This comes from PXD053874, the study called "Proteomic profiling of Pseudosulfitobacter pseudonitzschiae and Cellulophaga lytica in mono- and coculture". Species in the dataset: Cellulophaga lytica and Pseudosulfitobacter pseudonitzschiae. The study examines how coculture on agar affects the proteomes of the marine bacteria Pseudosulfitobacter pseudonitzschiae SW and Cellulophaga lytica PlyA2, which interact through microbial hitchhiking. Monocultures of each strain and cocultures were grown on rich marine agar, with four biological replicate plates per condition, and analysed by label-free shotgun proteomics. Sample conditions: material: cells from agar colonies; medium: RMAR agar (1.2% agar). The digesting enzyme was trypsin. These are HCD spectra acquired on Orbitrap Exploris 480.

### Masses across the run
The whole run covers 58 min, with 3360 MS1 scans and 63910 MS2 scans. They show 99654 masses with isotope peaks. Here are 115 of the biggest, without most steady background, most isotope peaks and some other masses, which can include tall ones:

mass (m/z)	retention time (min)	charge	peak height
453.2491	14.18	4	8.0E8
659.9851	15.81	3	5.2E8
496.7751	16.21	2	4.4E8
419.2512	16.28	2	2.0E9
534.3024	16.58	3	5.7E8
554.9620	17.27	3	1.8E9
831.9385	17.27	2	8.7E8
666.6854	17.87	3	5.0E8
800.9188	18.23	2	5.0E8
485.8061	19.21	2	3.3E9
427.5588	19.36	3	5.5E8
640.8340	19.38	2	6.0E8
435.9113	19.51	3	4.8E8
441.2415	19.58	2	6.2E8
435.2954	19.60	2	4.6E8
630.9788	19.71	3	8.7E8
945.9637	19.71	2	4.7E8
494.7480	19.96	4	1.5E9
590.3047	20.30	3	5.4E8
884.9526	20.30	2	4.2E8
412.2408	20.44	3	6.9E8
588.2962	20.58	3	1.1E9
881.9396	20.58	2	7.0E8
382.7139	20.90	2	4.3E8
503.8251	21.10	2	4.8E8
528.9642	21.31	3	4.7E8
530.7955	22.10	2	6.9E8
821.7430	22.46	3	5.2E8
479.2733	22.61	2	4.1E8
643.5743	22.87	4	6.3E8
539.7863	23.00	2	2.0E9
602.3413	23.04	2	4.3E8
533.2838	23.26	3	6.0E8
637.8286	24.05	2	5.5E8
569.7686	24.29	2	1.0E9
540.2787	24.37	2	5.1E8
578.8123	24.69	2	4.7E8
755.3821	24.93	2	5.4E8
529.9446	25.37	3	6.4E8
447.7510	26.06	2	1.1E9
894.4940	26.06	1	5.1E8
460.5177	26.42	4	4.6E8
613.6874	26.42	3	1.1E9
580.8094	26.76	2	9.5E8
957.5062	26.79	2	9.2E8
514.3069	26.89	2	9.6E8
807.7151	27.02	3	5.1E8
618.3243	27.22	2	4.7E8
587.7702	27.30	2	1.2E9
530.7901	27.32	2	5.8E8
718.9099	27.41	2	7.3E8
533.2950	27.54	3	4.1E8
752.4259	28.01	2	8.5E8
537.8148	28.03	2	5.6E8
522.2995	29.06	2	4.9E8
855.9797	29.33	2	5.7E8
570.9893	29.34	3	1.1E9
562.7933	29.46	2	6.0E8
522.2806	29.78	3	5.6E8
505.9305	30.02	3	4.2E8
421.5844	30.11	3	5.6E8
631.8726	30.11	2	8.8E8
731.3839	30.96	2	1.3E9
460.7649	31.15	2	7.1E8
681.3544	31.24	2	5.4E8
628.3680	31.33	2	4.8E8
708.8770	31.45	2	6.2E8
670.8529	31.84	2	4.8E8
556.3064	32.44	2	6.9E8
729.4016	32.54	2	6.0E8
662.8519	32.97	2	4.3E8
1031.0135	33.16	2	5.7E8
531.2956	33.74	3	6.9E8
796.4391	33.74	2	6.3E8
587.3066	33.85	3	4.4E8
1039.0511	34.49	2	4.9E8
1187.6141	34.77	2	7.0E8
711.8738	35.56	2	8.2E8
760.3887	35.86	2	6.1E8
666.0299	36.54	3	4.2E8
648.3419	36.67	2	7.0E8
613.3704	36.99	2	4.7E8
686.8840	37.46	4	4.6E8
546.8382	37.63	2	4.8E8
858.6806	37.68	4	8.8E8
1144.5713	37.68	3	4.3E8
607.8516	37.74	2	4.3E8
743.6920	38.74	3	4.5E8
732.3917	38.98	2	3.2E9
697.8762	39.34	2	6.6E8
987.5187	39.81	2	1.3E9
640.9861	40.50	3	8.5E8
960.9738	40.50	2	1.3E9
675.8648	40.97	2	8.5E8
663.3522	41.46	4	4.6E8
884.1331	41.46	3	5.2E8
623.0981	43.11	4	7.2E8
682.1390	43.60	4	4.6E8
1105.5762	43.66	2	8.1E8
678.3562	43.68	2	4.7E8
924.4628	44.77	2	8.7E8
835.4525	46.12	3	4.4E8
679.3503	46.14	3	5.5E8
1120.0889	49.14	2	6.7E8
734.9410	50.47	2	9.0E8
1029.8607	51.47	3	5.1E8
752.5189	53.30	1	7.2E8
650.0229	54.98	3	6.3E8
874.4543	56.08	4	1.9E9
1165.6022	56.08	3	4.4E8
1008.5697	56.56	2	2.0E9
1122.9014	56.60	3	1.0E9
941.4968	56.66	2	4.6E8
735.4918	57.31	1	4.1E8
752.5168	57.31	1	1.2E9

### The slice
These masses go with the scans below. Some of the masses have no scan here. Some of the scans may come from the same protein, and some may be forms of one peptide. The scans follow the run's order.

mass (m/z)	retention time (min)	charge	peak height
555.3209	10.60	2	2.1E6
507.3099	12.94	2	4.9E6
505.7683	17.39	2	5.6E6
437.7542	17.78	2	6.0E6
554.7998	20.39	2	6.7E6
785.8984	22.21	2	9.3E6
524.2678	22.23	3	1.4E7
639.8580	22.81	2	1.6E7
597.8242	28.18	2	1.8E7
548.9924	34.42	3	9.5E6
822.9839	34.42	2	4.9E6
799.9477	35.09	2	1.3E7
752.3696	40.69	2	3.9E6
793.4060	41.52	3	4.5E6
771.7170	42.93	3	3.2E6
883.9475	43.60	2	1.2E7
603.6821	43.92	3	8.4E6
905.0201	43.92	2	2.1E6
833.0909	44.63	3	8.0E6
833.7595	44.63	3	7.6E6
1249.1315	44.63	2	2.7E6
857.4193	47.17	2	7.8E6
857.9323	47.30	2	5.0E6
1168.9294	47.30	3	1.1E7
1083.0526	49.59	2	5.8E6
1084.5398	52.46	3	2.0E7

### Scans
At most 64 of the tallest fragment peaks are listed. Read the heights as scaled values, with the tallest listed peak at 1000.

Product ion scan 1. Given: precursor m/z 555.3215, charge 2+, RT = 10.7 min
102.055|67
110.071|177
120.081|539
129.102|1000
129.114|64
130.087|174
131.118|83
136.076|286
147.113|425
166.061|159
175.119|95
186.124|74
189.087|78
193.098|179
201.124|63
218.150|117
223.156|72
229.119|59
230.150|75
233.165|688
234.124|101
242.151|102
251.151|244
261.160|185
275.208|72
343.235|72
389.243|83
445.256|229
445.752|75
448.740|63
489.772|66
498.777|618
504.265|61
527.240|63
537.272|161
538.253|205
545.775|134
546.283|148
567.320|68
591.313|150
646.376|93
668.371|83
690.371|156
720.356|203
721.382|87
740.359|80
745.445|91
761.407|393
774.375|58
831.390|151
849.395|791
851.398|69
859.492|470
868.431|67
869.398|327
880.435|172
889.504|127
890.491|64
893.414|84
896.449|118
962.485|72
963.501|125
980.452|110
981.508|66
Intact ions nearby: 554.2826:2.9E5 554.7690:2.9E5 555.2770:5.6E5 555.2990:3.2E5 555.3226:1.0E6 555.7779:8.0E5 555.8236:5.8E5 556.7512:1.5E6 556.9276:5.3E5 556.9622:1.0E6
Likeliest peptide: IHNKLDLEK
Confidence: 90%
Protein: non-specific protein-tyrosine kinase (Celly_2644, F0R9W6)
Peak labels: 147.113 y1, 389.243 y3, 504.265 y4, 745.445 y6, 859.492 y7, 498.777 y8(2+), 251.151 b2, 129.102 y1-H2O, 130.087 y1-NH3, 489.772 y8-H2O(2+), 223.156 a2, 102.055 imm. E, 110.071 imm. H
Probably co-isolated: FIEEGNTTAK (2+), giving 218.150 y2, 261.160 b2, 591.313 y6, 720.356 y7, 849.395 y8, 962.485 y9

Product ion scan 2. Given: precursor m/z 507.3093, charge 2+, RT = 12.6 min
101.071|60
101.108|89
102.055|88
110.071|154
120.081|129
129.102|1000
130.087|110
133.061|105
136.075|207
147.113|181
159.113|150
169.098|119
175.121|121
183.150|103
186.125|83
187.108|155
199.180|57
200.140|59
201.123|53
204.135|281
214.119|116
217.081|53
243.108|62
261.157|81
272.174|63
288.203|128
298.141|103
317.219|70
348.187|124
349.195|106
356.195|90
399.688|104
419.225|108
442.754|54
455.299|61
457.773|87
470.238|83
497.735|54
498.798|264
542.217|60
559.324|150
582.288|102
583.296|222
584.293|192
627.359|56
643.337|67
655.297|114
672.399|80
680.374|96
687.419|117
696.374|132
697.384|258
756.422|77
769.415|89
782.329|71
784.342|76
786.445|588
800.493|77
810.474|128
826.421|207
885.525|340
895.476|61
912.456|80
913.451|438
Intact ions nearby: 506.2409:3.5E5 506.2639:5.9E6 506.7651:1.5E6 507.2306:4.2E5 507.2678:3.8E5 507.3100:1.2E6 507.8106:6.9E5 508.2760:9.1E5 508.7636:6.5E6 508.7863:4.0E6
Likeliest peptide: KVNINQIGK
Confidence: 99%
Protein: non-specific protein-tyrosine kinase (Celly_2644, F0R9W6)
Peak labels: 147.113 y1, 204.135 y2, 317.219 y3, 559.324 y5, 672.399 y6, 786.445 y7, 885.525 y8, 455.299 b4, 810.474 b7, 129.102 y1-H2O, 130.087 y1-NH3, 186.125 y2-H2O, 187.108 y2-NH3, 769.415 y7-NH3, 680.374 b6-NH3, 101.108 a1, 498.798 parent-NH3(2+), 356.195 int. INQ, 470.238 int. NINQ, 101.071 imm. Q

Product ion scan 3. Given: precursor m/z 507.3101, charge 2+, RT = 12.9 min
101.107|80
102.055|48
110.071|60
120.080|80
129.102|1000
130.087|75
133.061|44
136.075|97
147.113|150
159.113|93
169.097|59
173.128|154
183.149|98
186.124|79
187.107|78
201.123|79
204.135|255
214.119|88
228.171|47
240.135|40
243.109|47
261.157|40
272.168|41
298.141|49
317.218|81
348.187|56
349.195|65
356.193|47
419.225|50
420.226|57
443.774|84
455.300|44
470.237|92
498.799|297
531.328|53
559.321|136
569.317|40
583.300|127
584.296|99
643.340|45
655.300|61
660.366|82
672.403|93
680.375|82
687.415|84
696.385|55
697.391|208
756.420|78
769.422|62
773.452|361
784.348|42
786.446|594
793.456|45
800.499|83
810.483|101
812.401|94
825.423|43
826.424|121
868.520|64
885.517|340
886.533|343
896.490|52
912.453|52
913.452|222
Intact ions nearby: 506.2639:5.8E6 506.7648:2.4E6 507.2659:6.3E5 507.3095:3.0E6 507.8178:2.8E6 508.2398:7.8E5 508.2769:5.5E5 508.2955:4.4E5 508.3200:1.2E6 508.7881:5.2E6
Same precursor as scan 2 and at about the same time. Recurring here: that scan's b7, y1, y2, y3, y5, y6, y7 and y8.
Likeliest peptide: KVNINQIGK
Confidence: 99%
Protein: non-specific protein-tyrosine kinase (Celly_2644, F0R9W6)
Peak labels: 147.113 y1, 204.135 y2, 317.218 y3, 559.321 y5, 672.403 y6, 786.446 y7, 885.517 y8, 228.171 b2, 455.300 b4, 810.483 b7, 129.102 y1-H2O, 130.087 y1-NH3, 186.124 y2-H2O, 187.107 y2-NH3, 769.422 y7-NH3, 680.375 b6-NH3, 793.456 b7-NH3, 101.107 a1, 498.799 parent-NH3(2+), 356.193 int. INQ, 470.237 int. NINQ

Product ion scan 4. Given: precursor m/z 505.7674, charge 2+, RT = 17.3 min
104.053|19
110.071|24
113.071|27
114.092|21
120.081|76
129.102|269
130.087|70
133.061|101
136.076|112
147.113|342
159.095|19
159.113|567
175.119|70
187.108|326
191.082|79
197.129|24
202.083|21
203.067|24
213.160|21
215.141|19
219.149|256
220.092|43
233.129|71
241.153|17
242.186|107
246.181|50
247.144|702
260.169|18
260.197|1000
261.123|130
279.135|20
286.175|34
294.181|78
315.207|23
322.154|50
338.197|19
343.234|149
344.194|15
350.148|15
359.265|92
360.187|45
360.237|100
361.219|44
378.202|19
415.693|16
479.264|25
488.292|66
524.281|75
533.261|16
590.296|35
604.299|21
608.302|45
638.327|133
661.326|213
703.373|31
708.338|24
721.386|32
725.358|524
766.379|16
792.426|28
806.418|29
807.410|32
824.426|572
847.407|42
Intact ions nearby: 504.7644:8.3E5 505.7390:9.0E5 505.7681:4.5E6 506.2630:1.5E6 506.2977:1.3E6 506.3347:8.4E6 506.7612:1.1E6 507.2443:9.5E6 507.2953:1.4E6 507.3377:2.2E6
Likeliest peptide: SVVSNYSVR
Confidence: 99%
Protein: non-specific protein-tyrosine kinase (Celly_2644, F0R9W6)
Peak labels: 175.119 y1, 361.219 y3, 524.281 y4, 638.327 y5, 725.358 y6, 824.426 y7, 187.108 b2, 286.175 b3, 344.194 y3-NH3, 708.338 y6-NH3, 806.418 y7-H2O, 159.113 a2, 136.076 imm. Y

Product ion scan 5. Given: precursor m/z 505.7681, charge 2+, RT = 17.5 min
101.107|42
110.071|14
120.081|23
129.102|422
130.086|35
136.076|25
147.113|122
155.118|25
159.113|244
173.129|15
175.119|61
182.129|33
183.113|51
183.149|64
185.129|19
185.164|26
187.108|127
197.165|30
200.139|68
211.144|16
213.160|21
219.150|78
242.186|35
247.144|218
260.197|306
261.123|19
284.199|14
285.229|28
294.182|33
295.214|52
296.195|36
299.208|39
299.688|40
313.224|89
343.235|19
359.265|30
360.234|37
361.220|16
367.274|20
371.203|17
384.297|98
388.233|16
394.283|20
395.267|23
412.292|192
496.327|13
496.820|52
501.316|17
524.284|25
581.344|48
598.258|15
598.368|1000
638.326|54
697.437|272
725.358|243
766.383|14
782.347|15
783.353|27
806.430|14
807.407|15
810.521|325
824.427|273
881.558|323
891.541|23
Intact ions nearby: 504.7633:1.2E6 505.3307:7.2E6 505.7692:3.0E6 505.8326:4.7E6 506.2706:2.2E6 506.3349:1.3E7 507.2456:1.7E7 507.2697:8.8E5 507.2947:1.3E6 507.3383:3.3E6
Same precursor as scan 4 and at about the same time. Shared peaks include scan 4's b2, y1, y3, y4, y5, y6 and y7.
Likeliest peptide: SVVSNYSVR
Confidence: 99%
Protein: non-specific protein-tyrosine kinase (Celly_2644, F0R9W6)
Peak labels: 175.119 y1, 361.220 y3, 524.284 y4, 638.326 y5, 725.358 y6, 824.427 y7, 187.108 b2, 807.407 y7-NH3, 159.113 a2, 136.076 imm. Y

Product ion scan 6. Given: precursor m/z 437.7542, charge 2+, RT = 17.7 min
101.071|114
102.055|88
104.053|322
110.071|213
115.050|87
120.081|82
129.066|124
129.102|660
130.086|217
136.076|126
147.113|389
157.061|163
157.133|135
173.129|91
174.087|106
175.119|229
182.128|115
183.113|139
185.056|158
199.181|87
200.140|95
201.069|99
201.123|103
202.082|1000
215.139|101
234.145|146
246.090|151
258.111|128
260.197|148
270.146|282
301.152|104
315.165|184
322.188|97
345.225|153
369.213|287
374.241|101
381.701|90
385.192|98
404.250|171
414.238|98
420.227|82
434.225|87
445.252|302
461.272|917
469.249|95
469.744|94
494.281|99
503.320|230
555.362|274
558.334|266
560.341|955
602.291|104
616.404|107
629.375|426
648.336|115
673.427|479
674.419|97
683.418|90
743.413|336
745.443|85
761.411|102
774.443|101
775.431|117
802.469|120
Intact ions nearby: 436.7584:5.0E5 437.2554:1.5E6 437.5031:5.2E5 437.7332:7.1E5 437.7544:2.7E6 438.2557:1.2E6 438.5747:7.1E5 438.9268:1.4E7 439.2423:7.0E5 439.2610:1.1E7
Likeliest peptide: SNIVSNLK
Confidence: 98%
Protein: non-specific protein-tyrosine kinase (Celly_2644, F0R9W6)
Peak labels: 147.113 y1, 260.197 y2, 374.241 y3, 461.272 y4, 560.341 y5, 673.427 y6, 202.082 b2, 315.165 b3, 414.238 b4, 129.102 y1-H2O, 130.086 y1-NH3, 185.056 b2-NH3, 174.087 a2, 301.152 int. VSN

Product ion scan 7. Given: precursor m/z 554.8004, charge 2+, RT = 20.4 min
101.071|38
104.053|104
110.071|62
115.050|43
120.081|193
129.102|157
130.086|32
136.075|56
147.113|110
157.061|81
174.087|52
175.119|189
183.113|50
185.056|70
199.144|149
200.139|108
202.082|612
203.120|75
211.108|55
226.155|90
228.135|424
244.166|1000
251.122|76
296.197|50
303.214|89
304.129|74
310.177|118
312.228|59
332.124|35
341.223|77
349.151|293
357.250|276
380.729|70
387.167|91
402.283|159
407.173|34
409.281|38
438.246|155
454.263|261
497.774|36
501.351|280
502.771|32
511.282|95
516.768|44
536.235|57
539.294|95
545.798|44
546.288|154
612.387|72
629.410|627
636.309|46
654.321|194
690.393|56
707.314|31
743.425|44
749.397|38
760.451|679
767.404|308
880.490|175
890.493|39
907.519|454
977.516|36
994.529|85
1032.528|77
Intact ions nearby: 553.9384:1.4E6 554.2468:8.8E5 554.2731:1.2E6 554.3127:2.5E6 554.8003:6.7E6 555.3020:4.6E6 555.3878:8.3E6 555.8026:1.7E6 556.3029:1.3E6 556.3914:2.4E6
Likeliest peptide: SNFMQVVKR
Confidence: 99%
Protein: non-specific protein-tyrosine kinase (Celly_2644, F0R9W6)
Peak labels: 175.119 y1, 303.214 y2, 402.283 y3, 501.351 y4, 629.410 y5, 760.451 y6, 380.729 y6(2+), 907.519 y7, 454.263 y7(2+), 511.282 y8(2+), 202.082 b2, 349.151 b3, 707.314 b6, 612.387 y5-NH3, 743.425 y6-NH3, 890.493 y7-NH3, 502.771 y8-NH3(2+), 185.056 b2-NH3, 332.124 b3-NH3, 174.087 a2, 545.798 parent-H2O(2+), 546.288 parent-NH3(2+), 199.144 int. VV, 200.139 int. QV-CO, 228.135 int. QV, 407.173 int. FMQ, 101.071 imm. Q, 104.053 imm. M, 120.081 imm. F

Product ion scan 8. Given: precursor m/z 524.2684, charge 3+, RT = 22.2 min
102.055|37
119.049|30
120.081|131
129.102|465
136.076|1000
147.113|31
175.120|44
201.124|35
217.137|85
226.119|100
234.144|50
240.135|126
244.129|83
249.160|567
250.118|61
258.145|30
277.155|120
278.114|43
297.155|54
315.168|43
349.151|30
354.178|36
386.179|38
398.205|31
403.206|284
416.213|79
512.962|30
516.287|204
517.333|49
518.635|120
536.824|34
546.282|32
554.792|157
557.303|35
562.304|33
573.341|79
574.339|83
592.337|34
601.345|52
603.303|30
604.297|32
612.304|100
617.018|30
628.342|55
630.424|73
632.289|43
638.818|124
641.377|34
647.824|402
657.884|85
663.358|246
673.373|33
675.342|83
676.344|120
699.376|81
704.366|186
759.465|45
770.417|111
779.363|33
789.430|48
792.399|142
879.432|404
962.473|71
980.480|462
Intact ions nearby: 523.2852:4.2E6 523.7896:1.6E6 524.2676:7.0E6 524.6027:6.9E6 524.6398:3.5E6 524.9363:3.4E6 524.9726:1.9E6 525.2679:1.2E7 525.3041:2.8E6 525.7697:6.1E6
Likeliest peptide: YLADKTSEFINNR
Confidence: 99%
Protein: non-specific protein-tyrosine kinase (Celly_2644, F0R9W6)
Peak labels: 175.120 y1, 403.206 y3, 516.287 y4, 663.358 y5, 792.399 y6, 879.432 y7, 980.480 y8, 554.792 y9(2+), 612.304 y10(2+), 647.824 y11(2+), 704.366 y12(2+), 277.155 b2, 386.179 y3-NH3, 962.473 y8-H2O, 546.282 y9-NH3(2+), 603.303 y10-H2O(2+), 638.818 y11-H2O(2+), 675.342 b6-NH3, 249.160 a2, 244.129 int. DK, 315.168 int. ADK, 416.213 int. ADKT, 102.055 imm. E, 120.081 imm. F, 136.076 imm. Y

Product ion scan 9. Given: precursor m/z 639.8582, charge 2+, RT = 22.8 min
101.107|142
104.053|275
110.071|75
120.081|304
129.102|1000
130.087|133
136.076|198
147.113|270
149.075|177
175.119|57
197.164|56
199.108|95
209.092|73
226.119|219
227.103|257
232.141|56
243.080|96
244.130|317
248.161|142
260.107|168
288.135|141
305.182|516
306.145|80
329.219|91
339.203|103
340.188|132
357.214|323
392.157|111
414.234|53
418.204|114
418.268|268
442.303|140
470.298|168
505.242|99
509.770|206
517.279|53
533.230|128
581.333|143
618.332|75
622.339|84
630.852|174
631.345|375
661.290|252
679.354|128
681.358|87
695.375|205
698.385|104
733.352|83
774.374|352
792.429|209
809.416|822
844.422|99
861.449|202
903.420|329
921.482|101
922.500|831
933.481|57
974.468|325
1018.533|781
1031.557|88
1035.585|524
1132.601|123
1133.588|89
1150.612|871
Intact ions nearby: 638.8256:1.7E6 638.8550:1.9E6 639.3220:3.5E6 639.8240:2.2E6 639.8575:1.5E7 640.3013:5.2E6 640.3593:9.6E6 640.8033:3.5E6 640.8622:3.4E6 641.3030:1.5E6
Likeliest peptide: KDIINNYIGTK
Confidence: 99%
Protein: non-specific protein-tyrosine kinase (Celly_2644, F0R9W6)
Peak labels: 147.113 y1, 248.161 y2, 305.182 y3, 418.268 y4, 581.333 y5, 695.375 y6, 809.416 y7, 922.500 y8, 1035.585 y9, 1150.612 y10, 244.130 b2, 357.214 b3, 470.298 b4, 698.385 b6, 861.449 b7, 1031.557 b9, 1132.601 b10, 129.102 y1-H2O, 130.087 y1-NH3, 1133.588 y10-NH3, 226.119 b2-H2O, 227.103 b2-NH3, 339.203 b3-H2O, 340.188 b3-NH3, 681.358 b6-NH3, 844.422 b7-NH3, 101.107 a1, 329.219 a3, 442.303 a4, 630.852 parent-H2O(2+), 631.345 parent-NH3(2+), 392.157 int. NNY, 505.242 int. INNY, 136.076 imm. Y

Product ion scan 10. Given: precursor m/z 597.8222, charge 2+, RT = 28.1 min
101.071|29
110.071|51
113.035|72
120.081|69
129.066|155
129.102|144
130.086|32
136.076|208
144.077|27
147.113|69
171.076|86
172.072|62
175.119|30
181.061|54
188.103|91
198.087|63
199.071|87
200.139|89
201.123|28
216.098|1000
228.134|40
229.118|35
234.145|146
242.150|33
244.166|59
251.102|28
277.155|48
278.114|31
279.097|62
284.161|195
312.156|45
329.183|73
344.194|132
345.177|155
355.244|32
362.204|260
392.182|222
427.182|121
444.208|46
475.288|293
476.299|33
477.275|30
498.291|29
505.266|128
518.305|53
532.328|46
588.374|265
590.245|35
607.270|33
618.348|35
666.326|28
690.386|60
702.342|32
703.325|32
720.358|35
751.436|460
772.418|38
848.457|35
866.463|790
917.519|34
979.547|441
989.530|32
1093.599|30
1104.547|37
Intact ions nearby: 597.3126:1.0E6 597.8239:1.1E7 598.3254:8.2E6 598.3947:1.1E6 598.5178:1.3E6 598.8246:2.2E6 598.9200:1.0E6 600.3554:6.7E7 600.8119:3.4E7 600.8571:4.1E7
Likeliest peptide: TNIDYLIQSK
Confidence: 99%
Protein: non-specific protein-tyrosine kinase (Celly_2644, F0R9W6)
Peak labels: 147.113 y1, 234.145 y2, 362.204 y3, 475.288 y4, 588.374 y5, 751.436 y6, 866.463 y7, 979.547 y8, 1093.599 y9, 216.098 b2, 329.183 b3, 444.208 b4, 607.270 b5, 720.358 b6, 129.102 y1-H2O, 130.086 y1-NH3, 344.194 y3-H2O, 345.177 y3-NH3, 848.457 y7-H2O, 198.087 b2-H2O, 199.071 b2-NH3, 312.156 b3-NH3, 427.182 b4-NH3, 590.245 b5-NH3, 702.342 b6-H2O, 703.325 b6-NH3, 188.103 a2, 200.139 int. NI-CO, 201.123 int. ID-CO, 228.134 int. NI, 229.118 int. ID, 242.150 int. IQ, 251.102 int. DY-CO, 277.155 int. YL, 279.097 int. DY, 392.182 int. IDY, 505.266 int. IDYL, 101.071 imm. Q, 136.076 imm. Y

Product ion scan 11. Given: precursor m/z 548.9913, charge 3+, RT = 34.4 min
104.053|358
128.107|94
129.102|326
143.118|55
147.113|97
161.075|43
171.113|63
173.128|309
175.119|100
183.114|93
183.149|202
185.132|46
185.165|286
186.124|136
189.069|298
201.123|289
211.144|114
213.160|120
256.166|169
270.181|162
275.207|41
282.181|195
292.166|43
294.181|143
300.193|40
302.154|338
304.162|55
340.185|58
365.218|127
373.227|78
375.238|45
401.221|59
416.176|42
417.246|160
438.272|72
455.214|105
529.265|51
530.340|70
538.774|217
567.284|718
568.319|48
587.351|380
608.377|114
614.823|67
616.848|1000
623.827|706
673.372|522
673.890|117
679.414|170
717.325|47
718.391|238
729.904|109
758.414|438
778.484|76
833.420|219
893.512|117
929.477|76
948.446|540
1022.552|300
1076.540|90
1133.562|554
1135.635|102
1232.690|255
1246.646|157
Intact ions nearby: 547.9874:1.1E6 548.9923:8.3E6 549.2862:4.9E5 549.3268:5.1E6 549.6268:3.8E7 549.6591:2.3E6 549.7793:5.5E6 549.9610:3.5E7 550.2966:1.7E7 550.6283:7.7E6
Likeliest peptide: VTVLPIEDVAGIYKK
Confidence: 99%
Protein: non-specific protein-tyrosine kinase (Celly_2644, F0R9W6)
Peak labels: 147.113 y1, 275.207 y2, 438.272 y3, 608.377 y5, 679.414 y6, 778.484 y7, 893.512 y8, 1022.552 y9, 1135.635 y10, 568.319 y10(2+), 1232.690 y11, 616.848 y11(2+), 201.123 b2, 300.193 b3, 129.102 y1-H2O, 183.114 b2-H2O, 282.181 b3-H2O, 173.128 a2, 340.185 int. PIE, 455.214 int. PIED
Probably co-isolated: MGLVIGKDDMGLLER (3+), giving 175.119 y1, 189.069 b2, 302.154 b3, 304.162 y2, 401.221 b4, 417.246 y3, 587.351 y5, 718.391 y6, 833.420 y7, 929.477 b9, 948.446 y8, 1076.540 y9, 1133.562 y10, 1246.646 y11

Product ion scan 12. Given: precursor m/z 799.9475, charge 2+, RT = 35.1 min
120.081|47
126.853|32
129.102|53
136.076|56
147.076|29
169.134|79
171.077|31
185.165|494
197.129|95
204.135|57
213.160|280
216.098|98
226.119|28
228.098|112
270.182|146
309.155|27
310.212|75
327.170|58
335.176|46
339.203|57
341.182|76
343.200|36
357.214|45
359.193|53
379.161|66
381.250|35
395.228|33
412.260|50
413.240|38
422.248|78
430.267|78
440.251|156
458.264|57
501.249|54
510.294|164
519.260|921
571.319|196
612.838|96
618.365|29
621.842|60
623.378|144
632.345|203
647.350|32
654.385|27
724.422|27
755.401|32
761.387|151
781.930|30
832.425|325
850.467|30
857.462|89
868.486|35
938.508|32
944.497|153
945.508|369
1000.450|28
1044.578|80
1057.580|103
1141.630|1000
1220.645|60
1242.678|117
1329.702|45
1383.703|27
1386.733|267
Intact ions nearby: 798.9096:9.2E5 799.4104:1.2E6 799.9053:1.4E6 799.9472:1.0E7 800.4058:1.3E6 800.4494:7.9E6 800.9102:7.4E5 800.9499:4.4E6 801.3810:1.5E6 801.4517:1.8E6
Likeliest peptide: LVGSTPVLAEIPSMGK
Confidence: 99%
Protein: non-specific protein-tyrosine kinase (Celly_2644, F0R9W6)
Peak labels: 204.135 y2, 335.176 y3, 519.260 y5, 632.345 y6, 761.387 y7, 832.425 y8, 945.508 y9, 1044.578 y10, 1141.630 y11, 571.319 y11(2+), 1242.678 y12, 621.842 y12(2+), 1329.702 y13, 1386.733 y14, 213.160 b2, 270.182 b3, 357.214 b4, 458.264 b5, 654.385 b7, 129.102 y1-H2O, 501.249 y5-H2O, 612.838 y12-H2O(2+), 339.203 b4-H2O, 440.251 b5-H2O, 185.165 a2, 430.267 a5, 169.134 int. PV-CO, 197.129 int. PV, 310.212 int. PVL, 381.250 int. PVLA, 413.240 int. VLAE, 510.294 int. PVLAE, 623.378 int. PVLAEI
Probably co-isolated: TNYYISPQIWASR (2+), giving 216.098 b2, 379.161 b3, 857.462 y7, 944.497 y8, 1057.580 y9, 1220.645 y10, 1383.703 y11

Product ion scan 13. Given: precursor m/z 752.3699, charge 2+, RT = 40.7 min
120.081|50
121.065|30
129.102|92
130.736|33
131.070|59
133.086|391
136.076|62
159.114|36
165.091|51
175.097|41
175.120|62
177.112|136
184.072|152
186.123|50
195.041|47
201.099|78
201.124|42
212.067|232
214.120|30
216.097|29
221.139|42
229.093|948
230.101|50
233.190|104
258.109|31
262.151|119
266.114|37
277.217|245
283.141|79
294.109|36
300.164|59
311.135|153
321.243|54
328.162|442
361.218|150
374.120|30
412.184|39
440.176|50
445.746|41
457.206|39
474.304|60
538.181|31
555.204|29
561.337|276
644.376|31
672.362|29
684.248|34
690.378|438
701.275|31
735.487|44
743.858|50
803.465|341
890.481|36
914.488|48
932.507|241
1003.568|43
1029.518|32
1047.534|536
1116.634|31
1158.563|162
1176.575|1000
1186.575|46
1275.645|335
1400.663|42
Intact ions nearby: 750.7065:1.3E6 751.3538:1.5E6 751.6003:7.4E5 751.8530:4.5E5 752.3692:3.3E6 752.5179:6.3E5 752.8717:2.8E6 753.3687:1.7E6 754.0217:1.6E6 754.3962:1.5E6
Likeliest peptide: NNVEDEIESIVSR
Confidence: 99%
Protein: non-specific protein-tyrosine kinase (Celly_2644, F0R9W6)
Peak labels: 175.120 y1, 262.151 y2, 361.218 y3, 474.304 y4, 561.337 y5, 690.378 y6, 803.465 y7, 932.507 y8, 1047.534 y9, 1176.575 y10, 1275.645 y11, 229.093 b2, 328.162 b3, 457.206 b4, 701.275 b6, 672.362 y6-H2O, 914.488 y8-H2O, 1029.518 y9-H2O, 1158.563 y10-H2O, 212.067 b2-NH3, 311.135 b3-NH3, 440.176 b4-NH3, 555.204 b5-NH3, 684.248 b6-NH3, 201.099 a2, 300.164 a3, 743.858 parent-NH3(2+), 186.123 int. NV-CO, 201.124 int. SI, 214.120 int. NV, 374.120 int. EDE

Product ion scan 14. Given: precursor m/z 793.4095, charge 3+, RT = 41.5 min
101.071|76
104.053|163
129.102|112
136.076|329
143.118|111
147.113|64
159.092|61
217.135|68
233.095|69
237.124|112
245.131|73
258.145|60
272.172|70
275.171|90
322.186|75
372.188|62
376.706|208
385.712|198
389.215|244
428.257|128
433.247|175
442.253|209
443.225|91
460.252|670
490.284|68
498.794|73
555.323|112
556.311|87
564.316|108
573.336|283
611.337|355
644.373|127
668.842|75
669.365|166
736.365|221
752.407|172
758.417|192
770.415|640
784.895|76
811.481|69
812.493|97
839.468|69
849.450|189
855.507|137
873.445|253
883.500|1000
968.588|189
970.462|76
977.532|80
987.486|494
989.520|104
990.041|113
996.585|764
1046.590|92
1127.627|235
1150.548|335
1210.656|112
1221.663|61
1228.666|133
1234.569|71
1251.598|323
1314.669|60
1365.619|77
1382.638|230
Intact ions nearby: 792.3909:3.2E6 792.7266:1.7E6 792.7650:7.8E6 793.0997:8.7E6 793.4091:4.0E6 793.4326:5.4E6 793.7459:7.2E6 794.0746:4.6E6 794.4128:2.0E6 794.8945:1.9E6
Likeliest peptide: GRDILNTLIMTYNDNAIANQK
Confidence: 99%
Protein: non-specific protein-tyrosine kinase (Celly_2644, F0R9W6)
Peak labels: 147.113 y1, 275.171 y2, 389.215 y3, 460.252 y4, 573.336 y5, 644.373 y6, 758.417 y7, 873.445 y8, 987.486 y9, 1150.548 y10, 1251.598 y11, 1382.638 y12, 555.323 b5, 669.365 b6, 770.415 b7, 385.712 b7(2+), 883.500 b8, 442.253 b8(2+), 996.585 b9, 498.794 b9(2+), 1127.627 b10, 564.316 b10(2+), 1228.666 b11, 129.102 y1-H2O, 258.145 y2-NH3, 372.188 y3-NH3, 443.225 y4-NH3, 556.311 y5-NH3, 970.462 y9-NH3, 1234.569 y11-NH3, 1365.619 y12-NH3, 752.407 b7-H2O, 376.706 b7-H2O(2+), 433.247 b8-H2O(2+), 490.284 b9-NH3(2+), 1210.656 b11-H2O, 855.507 a8, 968.588 a9, 217.135 int. IM-CO, 233.095 int. MT, 245.131 int. IM, 101.071 imm. Q, 104.053 imm. M, 136.076 imm. Y

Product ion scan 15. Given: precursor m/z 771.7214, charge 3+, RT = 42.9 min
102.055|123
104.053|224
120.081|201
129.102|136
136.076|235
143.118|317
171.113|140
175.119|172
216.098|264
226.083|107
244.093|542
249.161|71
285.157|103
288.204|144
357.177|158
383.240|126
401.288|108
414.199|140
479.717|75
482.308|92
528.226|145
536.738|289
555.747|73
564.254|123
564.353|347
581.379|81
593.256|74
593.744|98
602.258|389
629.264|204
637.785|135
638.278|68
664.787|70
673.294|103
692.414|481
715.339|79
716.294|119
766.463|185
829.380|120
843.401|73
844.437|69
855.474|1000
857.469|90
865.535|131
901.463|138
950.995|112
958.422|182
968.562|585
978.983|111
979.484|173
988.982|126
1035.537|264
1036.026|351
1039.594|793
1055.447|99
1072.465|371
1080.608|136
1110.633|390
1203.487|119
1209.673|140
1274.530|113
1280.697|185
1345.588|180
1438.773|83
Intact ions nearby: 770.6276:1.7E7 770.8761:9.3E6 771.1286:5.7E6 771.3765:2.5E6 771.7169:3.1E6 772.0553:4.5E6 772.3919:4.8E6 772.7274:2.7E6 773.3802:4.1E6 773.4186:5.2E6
Likeliest peptide: NEISRDQDNMAALYQYLIR
Confidence: 90%
Protein: non-specific protein-tyrosine kinase (Celly_2644, F0R9W6)
Peak labels: 175.119 y1, 288.204 y2, 401.288 y3, 564.353 y4, 692.414 y5, 855.474 y6, 968.562 y7, 1039.594 y8, 1110.633 y9, 978.983 y16(2+), 1035.537 y17(2+), 244.093 b2, 357.177 b3, 715.339 b6, 843.401 b7, 958.422 b8, 479.717 b8(2+), 1072.465 b9, 536.738 b9(2+), 602.258 b10(2+), 1345.588 b12, 673.294 b12(2+), 226.083 b2-H2O, 1055.447 b9-NH3, 528.226 b9-NH3(2+), 593.256 b10-H2O(2+), 593.744 b10-NH3(2+), 629.264 b11-NH3(2+), 664.787 b12-NH3(2+), 216.098 a2, 102.055 imm. E, 104.053 imm. M, 136.076 imm. Y, 979.484 y16(2+) iso1

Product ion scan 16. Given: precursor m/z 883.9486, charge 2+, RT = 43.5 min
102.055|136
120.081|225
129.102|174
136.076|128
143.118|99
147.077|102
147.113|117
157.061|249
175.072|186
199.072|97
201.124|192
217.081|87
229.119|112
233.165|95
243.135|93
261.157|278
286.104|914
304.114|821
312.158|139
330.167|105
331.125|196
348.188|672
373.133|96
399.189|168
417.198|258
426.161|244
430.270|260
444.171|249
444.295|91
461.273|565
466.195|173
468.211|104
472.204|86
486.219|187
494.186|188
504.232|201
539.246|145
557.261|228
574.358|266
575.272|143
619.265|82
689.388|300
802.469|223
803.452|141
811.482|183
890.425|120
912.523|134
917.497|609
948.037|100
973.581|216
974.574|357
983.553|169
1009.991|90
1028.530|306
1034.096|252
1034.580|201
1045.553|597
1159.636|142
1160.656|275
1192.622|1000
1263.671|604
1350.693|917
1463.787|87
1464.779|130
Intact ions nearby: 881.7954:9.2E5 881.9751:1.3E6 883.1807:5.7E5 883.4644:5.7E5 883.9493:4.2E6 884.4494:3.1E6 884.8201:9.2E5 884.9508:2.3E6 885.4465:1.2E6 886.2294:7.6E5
Likeliest peptide: SSELSAFQDLDILSGGK
Confidence: 99%
Protein: non-specific protein-tyrosine kinase (Celly_2644, F0R9W6)
Peak labels: 147.113 y1, 261.157 y3, 348.188 y4, 461.273 y5, 574.358 y6, 689.388 y7, 802.469 y8, 917.497 y9, 1045.553 y10, 1192.622 y11, 1263.671 y12, 1350.693 y13, 1463.787 y14, 175.072 b2, 304.114 b3, 417.198 b4, 504.232 b5, 575.272 b6, 129.102 y1-H2O, 1028.530 y10-NH3, 157.061 b2-H2O, 286.104 b3-H2O, 399.189 b4-H2O, 486.219 b5-H2O, 557.261 b6-H2O, 147.077 a2, 199.072 int. SE-H2O, 201.124 int. LS, 217.081 int. SE, 229.119 int. DL, 243.135 int. EL, 312.158 int. SEL-H2O, 330.167 int. SEL, 472.204 int. QDLD, 102.055 imm. E, 120.081 imm. F, 1464.779 y14 iso1

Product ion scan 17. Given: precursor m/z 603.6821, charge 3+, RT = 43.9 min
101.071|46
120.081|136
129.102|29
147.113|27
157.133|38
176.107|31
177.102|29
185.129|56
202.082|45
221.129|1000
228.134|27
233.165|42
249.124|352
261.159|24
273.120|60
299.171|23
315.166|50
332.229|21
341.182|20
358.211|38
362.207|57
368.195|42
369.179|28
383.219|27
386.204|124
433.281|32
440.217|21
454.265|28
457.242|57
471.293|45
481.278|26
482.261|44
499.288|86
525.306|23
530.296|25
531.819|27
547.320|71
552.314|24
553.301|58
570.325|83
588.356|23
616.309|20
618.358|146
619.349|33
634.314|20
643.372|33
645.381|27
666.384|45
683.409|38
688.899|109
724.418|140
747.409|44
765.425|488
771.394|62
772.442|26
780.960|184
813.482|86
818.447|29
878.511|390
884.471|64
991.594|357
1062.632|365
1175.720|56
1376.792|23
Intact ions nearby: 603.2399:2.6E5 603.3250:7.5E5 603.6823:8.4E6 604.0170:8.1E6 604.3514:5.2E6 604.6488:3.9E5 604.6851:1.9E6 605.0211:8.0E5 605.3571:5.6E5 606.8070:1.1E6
Likeliest peptide: TFLASNLALIFANTGKK
Confidence: 99%
Protein: non-specific protein-tyrosine kinase (Celly_2644, F0R9W6)
Peak labels: 147.113 y1, 332.229 y3, 433.281 y4, 547.320 y5, 618.358 y6, 765.425 y7, 383.219 y7(2+), 878.511 y8, 991.594 y9, 1062.632 y10, 531.819 y10(2+), 1175.720 y11, 588.356 y11(2+), 645.381 y12(2+), 1376.792 y13, 688.899 y13(2+), 724.418 y14(2+), 780.960 y15(2+), 249.124 b2, 362.207 b3, 634.314 b6, 747.409 b7, 818.447 b8, 129.102 y1-H2O, 530.296 y5-NH3, 772.442 y15-NH3(2+), 616.309 b6-H2O, 221.129 a2, 157.133 int. LA-CO, 185.129 int. LA, 202.082 int. SN, 228.134 int. NL, 233.165 int. FL-CO, 261.159 int. FL, 273.120 int. ASN, 299.171 int. NLA, 315.166 int. SNL, 386.204 int. LASN, 120.081 imm. F

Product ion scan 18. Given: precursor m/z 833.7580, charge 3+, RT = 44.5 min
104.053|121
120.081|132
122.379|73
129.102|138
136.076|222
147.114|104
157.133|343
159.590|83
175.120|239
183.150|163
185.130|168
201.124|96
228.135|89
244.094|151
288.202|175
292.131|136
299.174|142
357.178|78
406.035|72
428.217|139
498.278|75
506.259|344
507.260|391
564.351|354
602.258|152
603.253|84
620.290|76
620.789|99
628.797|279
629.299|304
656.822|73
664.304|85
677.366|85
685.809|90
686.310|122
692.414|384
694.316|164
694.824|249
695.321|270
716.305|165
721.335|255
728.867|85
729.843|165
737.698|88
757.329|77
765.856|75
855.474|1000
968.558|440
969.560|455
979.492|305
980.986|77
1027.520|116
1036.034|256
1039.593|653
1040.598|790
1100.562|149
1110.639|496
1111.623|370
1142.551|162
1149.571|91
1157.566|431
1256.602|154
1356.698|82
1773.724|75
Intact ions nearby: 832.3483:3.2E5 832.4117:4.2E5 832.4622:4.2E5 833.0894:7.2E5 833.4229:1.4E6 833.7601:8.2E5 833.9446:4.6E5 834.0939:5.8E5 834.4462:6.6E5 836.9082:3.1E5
Likeliest peptide: ALNEISRDQDN[+0.9840]MAALYQYLIR isolated at M+1
Confidence: 60%
Next best: ALNEISRDQDNMAALYQYLIR isolated at M+2 (confidence 30%)
Protein: non-specific protein-tyrosine kinase (Celly_2644, F0R9W6)
Peak labels (best match): 175.120 y1, 288.202 y2, 564.351 y4, 692.414 y5, 855.474 y6, 968.558 y7, 1039.593 y8, 1110.639 y9, 1356.698 y11, 979.492 y16(2+), 1036.034 y17(2+), 1100.562 y18(2+), 1157.566 y19(2+), 185.130 b2, 299.174 b3, 428.217 b4, 1027.520 b9, 1142.551 b10, 629.299 b11(2+), 694.824 b12(2+), 765.856 b14(2+), 620.290 b11-H2O(2+), 620.789 b11-NH3(2+), 685.809 b12-H2O(2+), 686.310 b12-NH3(2+), 721.335 b13-H2O(2+), 757.329 b14-NH3(2+), 157.133 a2, 201.124 int. IS, 228.135 int. LN, 244.094 int. NE, 292.131 int. YQ, 357.178 int. LNE, 104.053 imm. M, 136.076 imm. Y, 695.321 b12(2+) iso1, 969.560 y7 iso1, 1040.598 y8 iso1

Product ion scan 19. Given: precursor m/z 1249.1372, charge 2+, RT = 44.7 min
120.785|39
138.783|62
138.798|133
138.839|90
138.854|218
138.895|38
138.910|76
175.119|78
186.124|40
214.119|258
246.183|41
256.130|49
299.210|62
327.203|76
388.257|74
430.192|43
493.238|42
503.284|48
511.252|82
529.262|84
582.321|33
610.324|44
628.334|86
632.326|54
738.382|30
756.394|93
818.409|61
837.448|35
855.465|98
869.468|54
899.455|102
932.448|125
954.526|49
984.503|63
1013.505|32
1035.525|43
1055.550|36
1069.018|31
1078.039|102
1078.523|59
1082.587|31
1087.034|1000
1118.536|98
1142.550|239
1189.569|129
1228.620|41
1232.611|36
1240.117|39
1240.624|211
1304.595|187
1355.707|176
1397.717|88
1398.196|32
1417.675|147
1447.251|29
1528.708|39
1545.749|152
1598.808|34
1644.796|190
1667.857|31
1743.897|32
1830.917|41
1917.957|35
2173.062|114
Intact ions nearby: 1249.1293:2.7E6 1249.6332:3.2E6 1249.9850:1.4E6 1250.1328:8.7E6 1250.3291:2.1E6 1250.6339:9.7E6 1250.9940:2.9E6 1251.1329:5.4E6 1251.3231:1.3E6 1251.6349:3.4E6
Relative to scan 15, the neutral mass is about 184.12 Da heavier. Shared peaks include that scan's y1, y6 and y17(2+). Moved by the same mass: scan 15's b6 to 899.455 (b8 here), b8 to 1142.550 (b10 here).
Likeliest peptide: ALNEISRDQDNMAALYQYLIR
Confidence: 85%
Protein: non-specific protein-tyrosine kinase (Celly_2644, F0R9W6)
Peak labels: 175.119 y1, 855.465 y6, 1355.707 y11, 1598.808 y13, 1035.525 y17(2+), 628.334 b6, 899.455 b8, 1142.550 b10, 610.324 b6-H2O, 1240.117 parent-H2O(2+), 1240.624 parent-NH3(2+)
Probably co-isolated: GGVIPGTSSVVQLDAWNWEDAAVK (2+), giving 214.119 b3, 246.183 y2, 327.203 b4, 388.257 y4, 503.284 y5, 582.321 b7, 632.326 y6, 756.394 b9, 818.409 y7, 932.448 y8, 954.526 b11, 1082.587 b12, 1189.569 y10, 1304.595 y11, 1417.675 y12, 1644.796 y14, 2173.062 y20

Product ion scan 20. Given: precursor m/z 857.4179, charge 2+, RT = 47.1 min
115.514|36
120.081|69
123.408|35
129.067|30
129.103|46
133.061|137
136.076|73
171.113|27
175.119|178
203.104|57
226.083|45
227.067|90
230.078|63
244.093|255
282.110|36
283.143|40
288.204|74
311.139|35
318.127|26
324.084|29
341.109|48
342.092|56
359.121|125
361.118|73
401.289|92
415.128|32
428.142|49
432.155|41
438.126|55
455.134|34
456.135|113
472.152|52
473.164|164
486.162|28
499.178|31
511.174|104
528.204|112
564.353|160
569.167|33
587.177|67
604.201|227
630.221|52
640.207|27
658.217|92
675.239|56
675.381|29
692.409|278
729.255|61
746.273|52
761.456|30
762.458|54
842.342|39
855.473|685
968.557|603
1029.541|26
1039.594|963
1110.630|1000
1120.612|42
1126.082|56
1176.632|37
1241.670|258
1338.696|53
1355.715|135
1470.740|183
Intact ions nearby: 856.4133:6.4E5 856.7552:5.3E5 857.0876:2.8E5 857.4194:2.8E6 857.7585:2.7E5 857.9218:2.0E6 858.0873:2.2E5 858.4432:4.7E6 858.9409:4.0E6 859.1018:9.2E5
Against scan 15, the neutral mass is about 599.32 Da lighter. The peaks in common include that scan's y2, y3, y4, y5, y6, y7, y8 and y9. Shifted by that mass: scan 15's b12 to 746.273 (b7 here).
Likeliest peptide: DQDNMAALYQYLIR
Confidence: 99%
Protein: non-specific protein-tyrosine kinase (Celly_2644, F0R9W6)
Peak labels: 175.119 y1, 288.204 y2, 401.289 y3, 564.353 y4, 692.409 y5, 855.473 y6, 968.557 y7, 1039.594 y8, 1110.630 y9, 1241.670 y10, 1355.715 y11, 1470.740 y12, 244.093 b2, 359.121 b3, 473.164 b4, 604.201 b5, 675.239 b6, 746.273 b7, 675.381 y5-NH3, 1338.696 y11-NH3, 226.083 b2-H2O, 227.067 b2-NH3, 341.109 b3-H2O, 342.092 b3-NH3, 456.135 b4-NH3, 587.177 b5-NH3, 658.217 b6-NH3, 729.255 b7-NH3, 842.342 b8-NH3, 230.078 int. DN, 361.118 int. DNM, 432.155 int. DNMA, 136.076 imm. Y

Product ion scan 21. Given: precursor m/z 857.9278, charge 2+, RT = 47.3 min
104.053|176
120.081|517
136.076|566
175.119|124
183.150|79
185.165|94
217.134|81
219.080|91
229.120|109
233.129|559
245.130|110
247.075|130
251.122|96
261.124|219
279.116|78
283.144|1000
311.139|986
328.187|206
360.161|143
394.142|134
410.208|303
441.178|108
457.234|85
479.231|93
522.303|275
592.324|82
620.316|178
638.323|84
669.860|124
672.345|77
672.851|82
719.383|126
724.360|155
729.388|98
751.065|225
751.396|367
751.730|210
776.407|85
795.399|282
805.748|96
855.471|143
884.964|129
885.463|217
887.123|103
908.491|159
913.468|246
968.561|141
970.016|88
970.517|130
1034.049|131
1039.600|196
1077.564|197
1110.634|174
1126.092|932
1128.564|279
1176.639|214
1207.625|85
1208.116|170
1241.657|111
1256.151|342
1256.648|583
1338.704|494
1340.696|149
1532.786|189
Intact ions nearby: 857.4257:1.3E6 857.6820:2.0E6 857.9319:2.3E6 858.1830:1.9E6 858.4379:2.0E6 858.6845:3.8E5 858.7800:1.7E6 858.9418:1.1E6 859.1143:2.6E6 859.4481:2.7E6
Likeliest peptide: DQDNMAALYQYLIR isolated at M+1
Confidence: 60%
Protein: non-specific protein-tyrosine kinase (Celly_2644, F0R9W6), if the peptide is right
Peak labels: 175.119 y1, 855.471 y6, 968.561 y7, 1039.600 y8, 1110.634 y9, 1241.657 y10, 1338.704 y11-NH3, 669.860 y11-NH3(2+), 104.053 imm. M, 136.076 imm. Y

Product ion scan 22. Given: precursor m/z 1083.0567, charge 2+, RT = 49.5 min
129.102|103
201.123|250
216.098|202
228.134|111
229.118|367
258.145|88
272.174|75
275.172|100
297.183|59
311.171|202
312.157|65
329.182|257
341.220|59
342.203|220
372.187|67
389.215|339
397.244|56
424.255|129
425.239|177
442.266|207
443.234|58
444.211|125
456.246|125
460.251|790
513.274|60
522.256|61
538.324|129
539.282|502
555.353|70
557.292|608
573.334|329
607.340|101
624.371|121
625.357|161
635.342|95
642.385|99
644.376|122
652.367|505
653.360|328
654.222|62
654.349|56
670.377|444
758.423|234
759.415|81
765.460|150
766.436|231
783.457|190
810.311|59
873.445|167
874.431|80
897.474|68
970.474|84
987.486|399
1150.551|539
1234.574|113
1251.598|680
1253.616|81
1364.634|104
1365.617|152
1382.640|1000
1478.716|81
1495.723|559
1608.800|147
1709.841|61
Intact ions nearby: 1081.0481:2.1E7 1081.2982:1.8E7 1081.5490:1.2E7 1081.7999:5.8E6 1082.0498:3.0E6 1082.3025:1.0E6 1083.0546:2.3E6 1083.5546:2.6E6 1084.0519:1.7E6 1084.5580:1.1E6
Compared with scan 14, the neutral mass is about 213.11 Da lighter. Recurring here: scan 14's y5, y6, y7, y8, y9, y10, y11 and y12. Shifted by that mass: that scan's b6 to 456.246 (b4 here), b8 to 670.377 (b6 here).
Likeliest peptide: DILNTLIMTYNDNAIANQK
Confidence: 99%
Protein: non-specific protein-tyrosine kinase (Celly_2644, F0R9W6)
Peak labels: 275.172 y2, 389.215 y3, 460.251 y4, 573.334 y5, 644.376 y6, 758.423 y7, 873.445 y8, 987.486 y9, 1150.551 y10, 1251.598 y11, 1382.640 y12, 1495.723 y13, 1608.800 y14, 1709.841 y15, 229.118 b2, 342.203 b3, 456.246 b4, 557.292 b5, 670.377 b6, 783.457 b7, 129.102 y1-H2O, 258.145 y2-NH3, 372.187 y3-NH3, 1234.574 y11-NH3, 1364.634 y12-H2O, 1365.617 y12-NH3, 539.282 b5-H2O, 652.367 b6-H2O, 766.436 b7-NH3, 897.474 b8-NH3, 201.123 a2, 642.385 a6, 216.098 int. NT, 228.134 int. LN, 311.171 int. LNT-H2O, 329.182 int. LNT, 341.220 int. ILN, 442.266 int. ILNT

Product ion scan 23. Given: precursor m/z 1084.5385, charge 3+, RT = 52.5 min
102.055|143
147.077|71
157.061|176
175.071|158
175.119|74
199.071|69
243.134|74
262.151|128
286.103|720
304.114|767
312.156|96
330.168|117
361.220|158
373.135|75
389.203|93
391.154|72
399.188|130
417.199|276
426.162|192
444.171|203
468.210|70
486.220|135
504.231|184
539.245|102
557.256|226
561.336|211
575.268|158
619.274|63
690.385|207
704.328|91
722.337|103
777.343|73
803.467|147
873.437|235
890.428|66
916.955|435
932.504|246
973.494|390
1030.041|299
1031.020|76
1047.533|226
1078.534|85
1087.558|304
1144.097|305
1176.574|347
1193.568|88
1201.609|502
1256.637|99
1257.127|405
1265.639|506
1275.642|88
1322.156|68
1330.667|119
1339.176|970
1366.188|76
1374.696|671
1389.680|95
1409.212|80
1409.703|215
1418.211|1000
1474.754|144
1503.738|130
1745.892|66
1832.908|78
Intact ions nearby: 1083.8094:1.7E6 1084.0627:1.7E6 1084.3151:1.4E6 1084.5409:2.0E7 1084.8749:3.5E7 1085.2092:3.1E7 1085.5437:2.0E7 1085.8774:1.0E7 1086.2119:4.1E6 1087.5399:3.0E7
Against scan 16, the neutral mass is about 1484.71 Da heavier. Recurring here: that scan's b2, b3, b4, b5 and b6. Moved by the same mass: scan 16's y3 to 1745.892 (y16 here), y4 to 1832.908 (y17 here).
Likeliest peptide: SSELSAFQDLDILSGGKNNVEDEIESIVSR
Confidence: 99%
Protein: non-specific protein-tyrosine kinase (Celly_2644, F0R9W6)
Peak labels: 175.119 y1, 262.151 y2, 361.220 y3, 561.336 y5, 690.385 y6, 803.467 y7, 932.504 y8, 1047.533 y9, 1176.574 y10, 1275.642 y11, 1389.680 y12, 1503.738 y13, 1745.892 y16, 873.437 y16(2+), 1832.908 y17, 916.955 y17(2+), 973.494 y18(2+), 1030.041 y19(2+), 1087.558 y20(2+), 1144.097 y21(2+), 1201.609 y22(2+), 1265.639 y23(2+), 1339.176 y24(2+), 1374.696 y25(2+), 1418.211 y26(2+), 1474.754 y27(2+), 175.071 b2, 304.114 b3, 417.199 b4, 504.231 b5, 575.268 b6, 722.337 b7, 1256.637 y23-H2O(2+), 1257.127 y23-NH3(2+), 1330.667 y24-NH3(2+), 1366.188 y25-NH3(2+), 1409.212 y26-H2O(2+), 1409.703 y26-NH3(2+), 157.061 b2-H2O, 286.103 b3-H2O, 399.188 b4-H2O, 486.220 b5-H2O, 557.256 b6-H2O, 704.328 b7-H2O, 147.077 a2, 389.203 a4, 1078.534 parent-H2O(3+), 243.134 int. EL, 312.156 int. SEL-H2O, 330.168 int. SEL, 102.055 imm. E

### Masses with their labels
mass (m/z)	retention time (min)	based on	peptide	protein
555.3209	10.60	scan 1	IHNKLDLEK	non-specific protein-tyrosine kinase (F0R9W6)
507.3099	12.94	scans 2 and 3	KVNINQIGK	non-specific protein-tyrosine kinase (F0R9W6)
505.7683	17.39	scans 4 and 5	SVVSNYSVR	non-specific protein-tyrosine kinase (F0R9W6)
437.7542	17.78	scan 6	SNIVSNLK	non-specific protein-tyrosine kinase (F0R9W6)
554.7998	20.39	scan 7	SNFMQVVKR	non-specific protein-tyrosine kinase (F0R9W6)
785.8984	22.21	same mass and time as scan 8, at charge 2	YLADKTSEFINNR	non-specific protein-tyrosine kinase (F0R9W6)
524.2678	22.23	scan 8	YLADKTSEFINNR	non-specific protein-tyrosine kinase (F0R9W6)
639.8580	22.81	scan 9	KDIINNYIGTK	non-specific protein-tyrosine kinase (F0R9W6)
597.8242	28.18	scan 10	TNIDYLIQSK	non-specific protein-tyrosine kinase (F0R9W6)
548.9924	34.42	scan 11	VTVLPIEDVAGIYKK	non-specific protein-tyrosine kinase (F0R9W6)
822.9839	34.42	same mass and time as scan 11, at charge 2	VTVLPIEDVAGIYKK	non-specific protein-tyrosine kinase (F0R9W6)
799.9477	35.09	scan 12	LVGSTPVLAEIPSMGK	non-specific protein-tyrosine kinase (F0R9W6)
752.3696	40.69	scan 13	NNVEDEIESIVSR	non-specific protein-tyrosine kinase (F0R9W6)
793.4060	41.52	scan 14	GRDILNTLIMTYNDNAIANQK	non-specific protein-tyrosine kinase (F0R9W6)
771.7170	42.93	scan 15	NEISRDQDNMAALYQYLIR	non-specific protein-tyrosine kinase (F0R9W6)
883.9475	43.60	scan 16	SSELSAFQDLDILSGGK	non-specific protein-tyrosine kinase (F0R9W6)
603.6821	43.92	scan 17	TFLASNLALIFANTGKK	non-specific protein-tyrosine kinase (F0R9W6)
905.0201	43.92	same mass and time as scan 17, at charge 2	TFLASNLALIFANTGKK	non-specific protein-tyrosine kinase (F0R9W6)
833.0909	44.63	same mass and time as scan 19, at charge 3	ALNEISRDQDNMAALYQYLIR	non-specific protein-tyrosine kinase (F0R9W6)
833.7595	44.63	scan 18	ALNEISRDQDN[+0.9840]MAALYQYLIR isolated at M+1 (uncertain)	non-specific protein-tyrosine kinase (F0R9W6)
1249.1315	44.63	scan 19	ALNEISRDQDNMAALYQYLIR	non-specific protein-tyrosine kinase (F0R9W6)
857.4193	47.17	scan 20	DQDNMAALYQYLIR	non-specific protein-tyrosine kinase (F0R9W6)
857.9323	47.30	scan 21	DQDNMAALYQYLIR isolated at M+1 (uncertain)	non-specific protein-tyrosine kinase (F0R9W6), if the peptide is right
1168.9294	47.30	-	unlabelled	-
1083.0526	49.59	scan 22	DILNTLIMTYNDNAIANQK	non-specific protein-tyrosine kinase (F0R9W6)
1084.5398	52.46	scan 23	SSELSAFQDLDILSGGKNNVEDEIESIVSR	non-specific protein-tyrosine kinase (F0R9W6)

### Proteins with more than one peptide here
- Scans 1, 2, 3, 4, 5, 6, 7, 8, 9, 10, 11, 12, 13, 14, 15, 16, 17, 18, 19, 20, 22 and 23: 19 peptides of non-specific protein-tyrosine kinase (Celly_2644, F0R9W6). These scans cover residues 60-98, 183-193, 196-219, 236-269, 389-405, 429-449, 512-536, 558-567 and 588-604 of its 783 residues. Scan 21 may belong here too.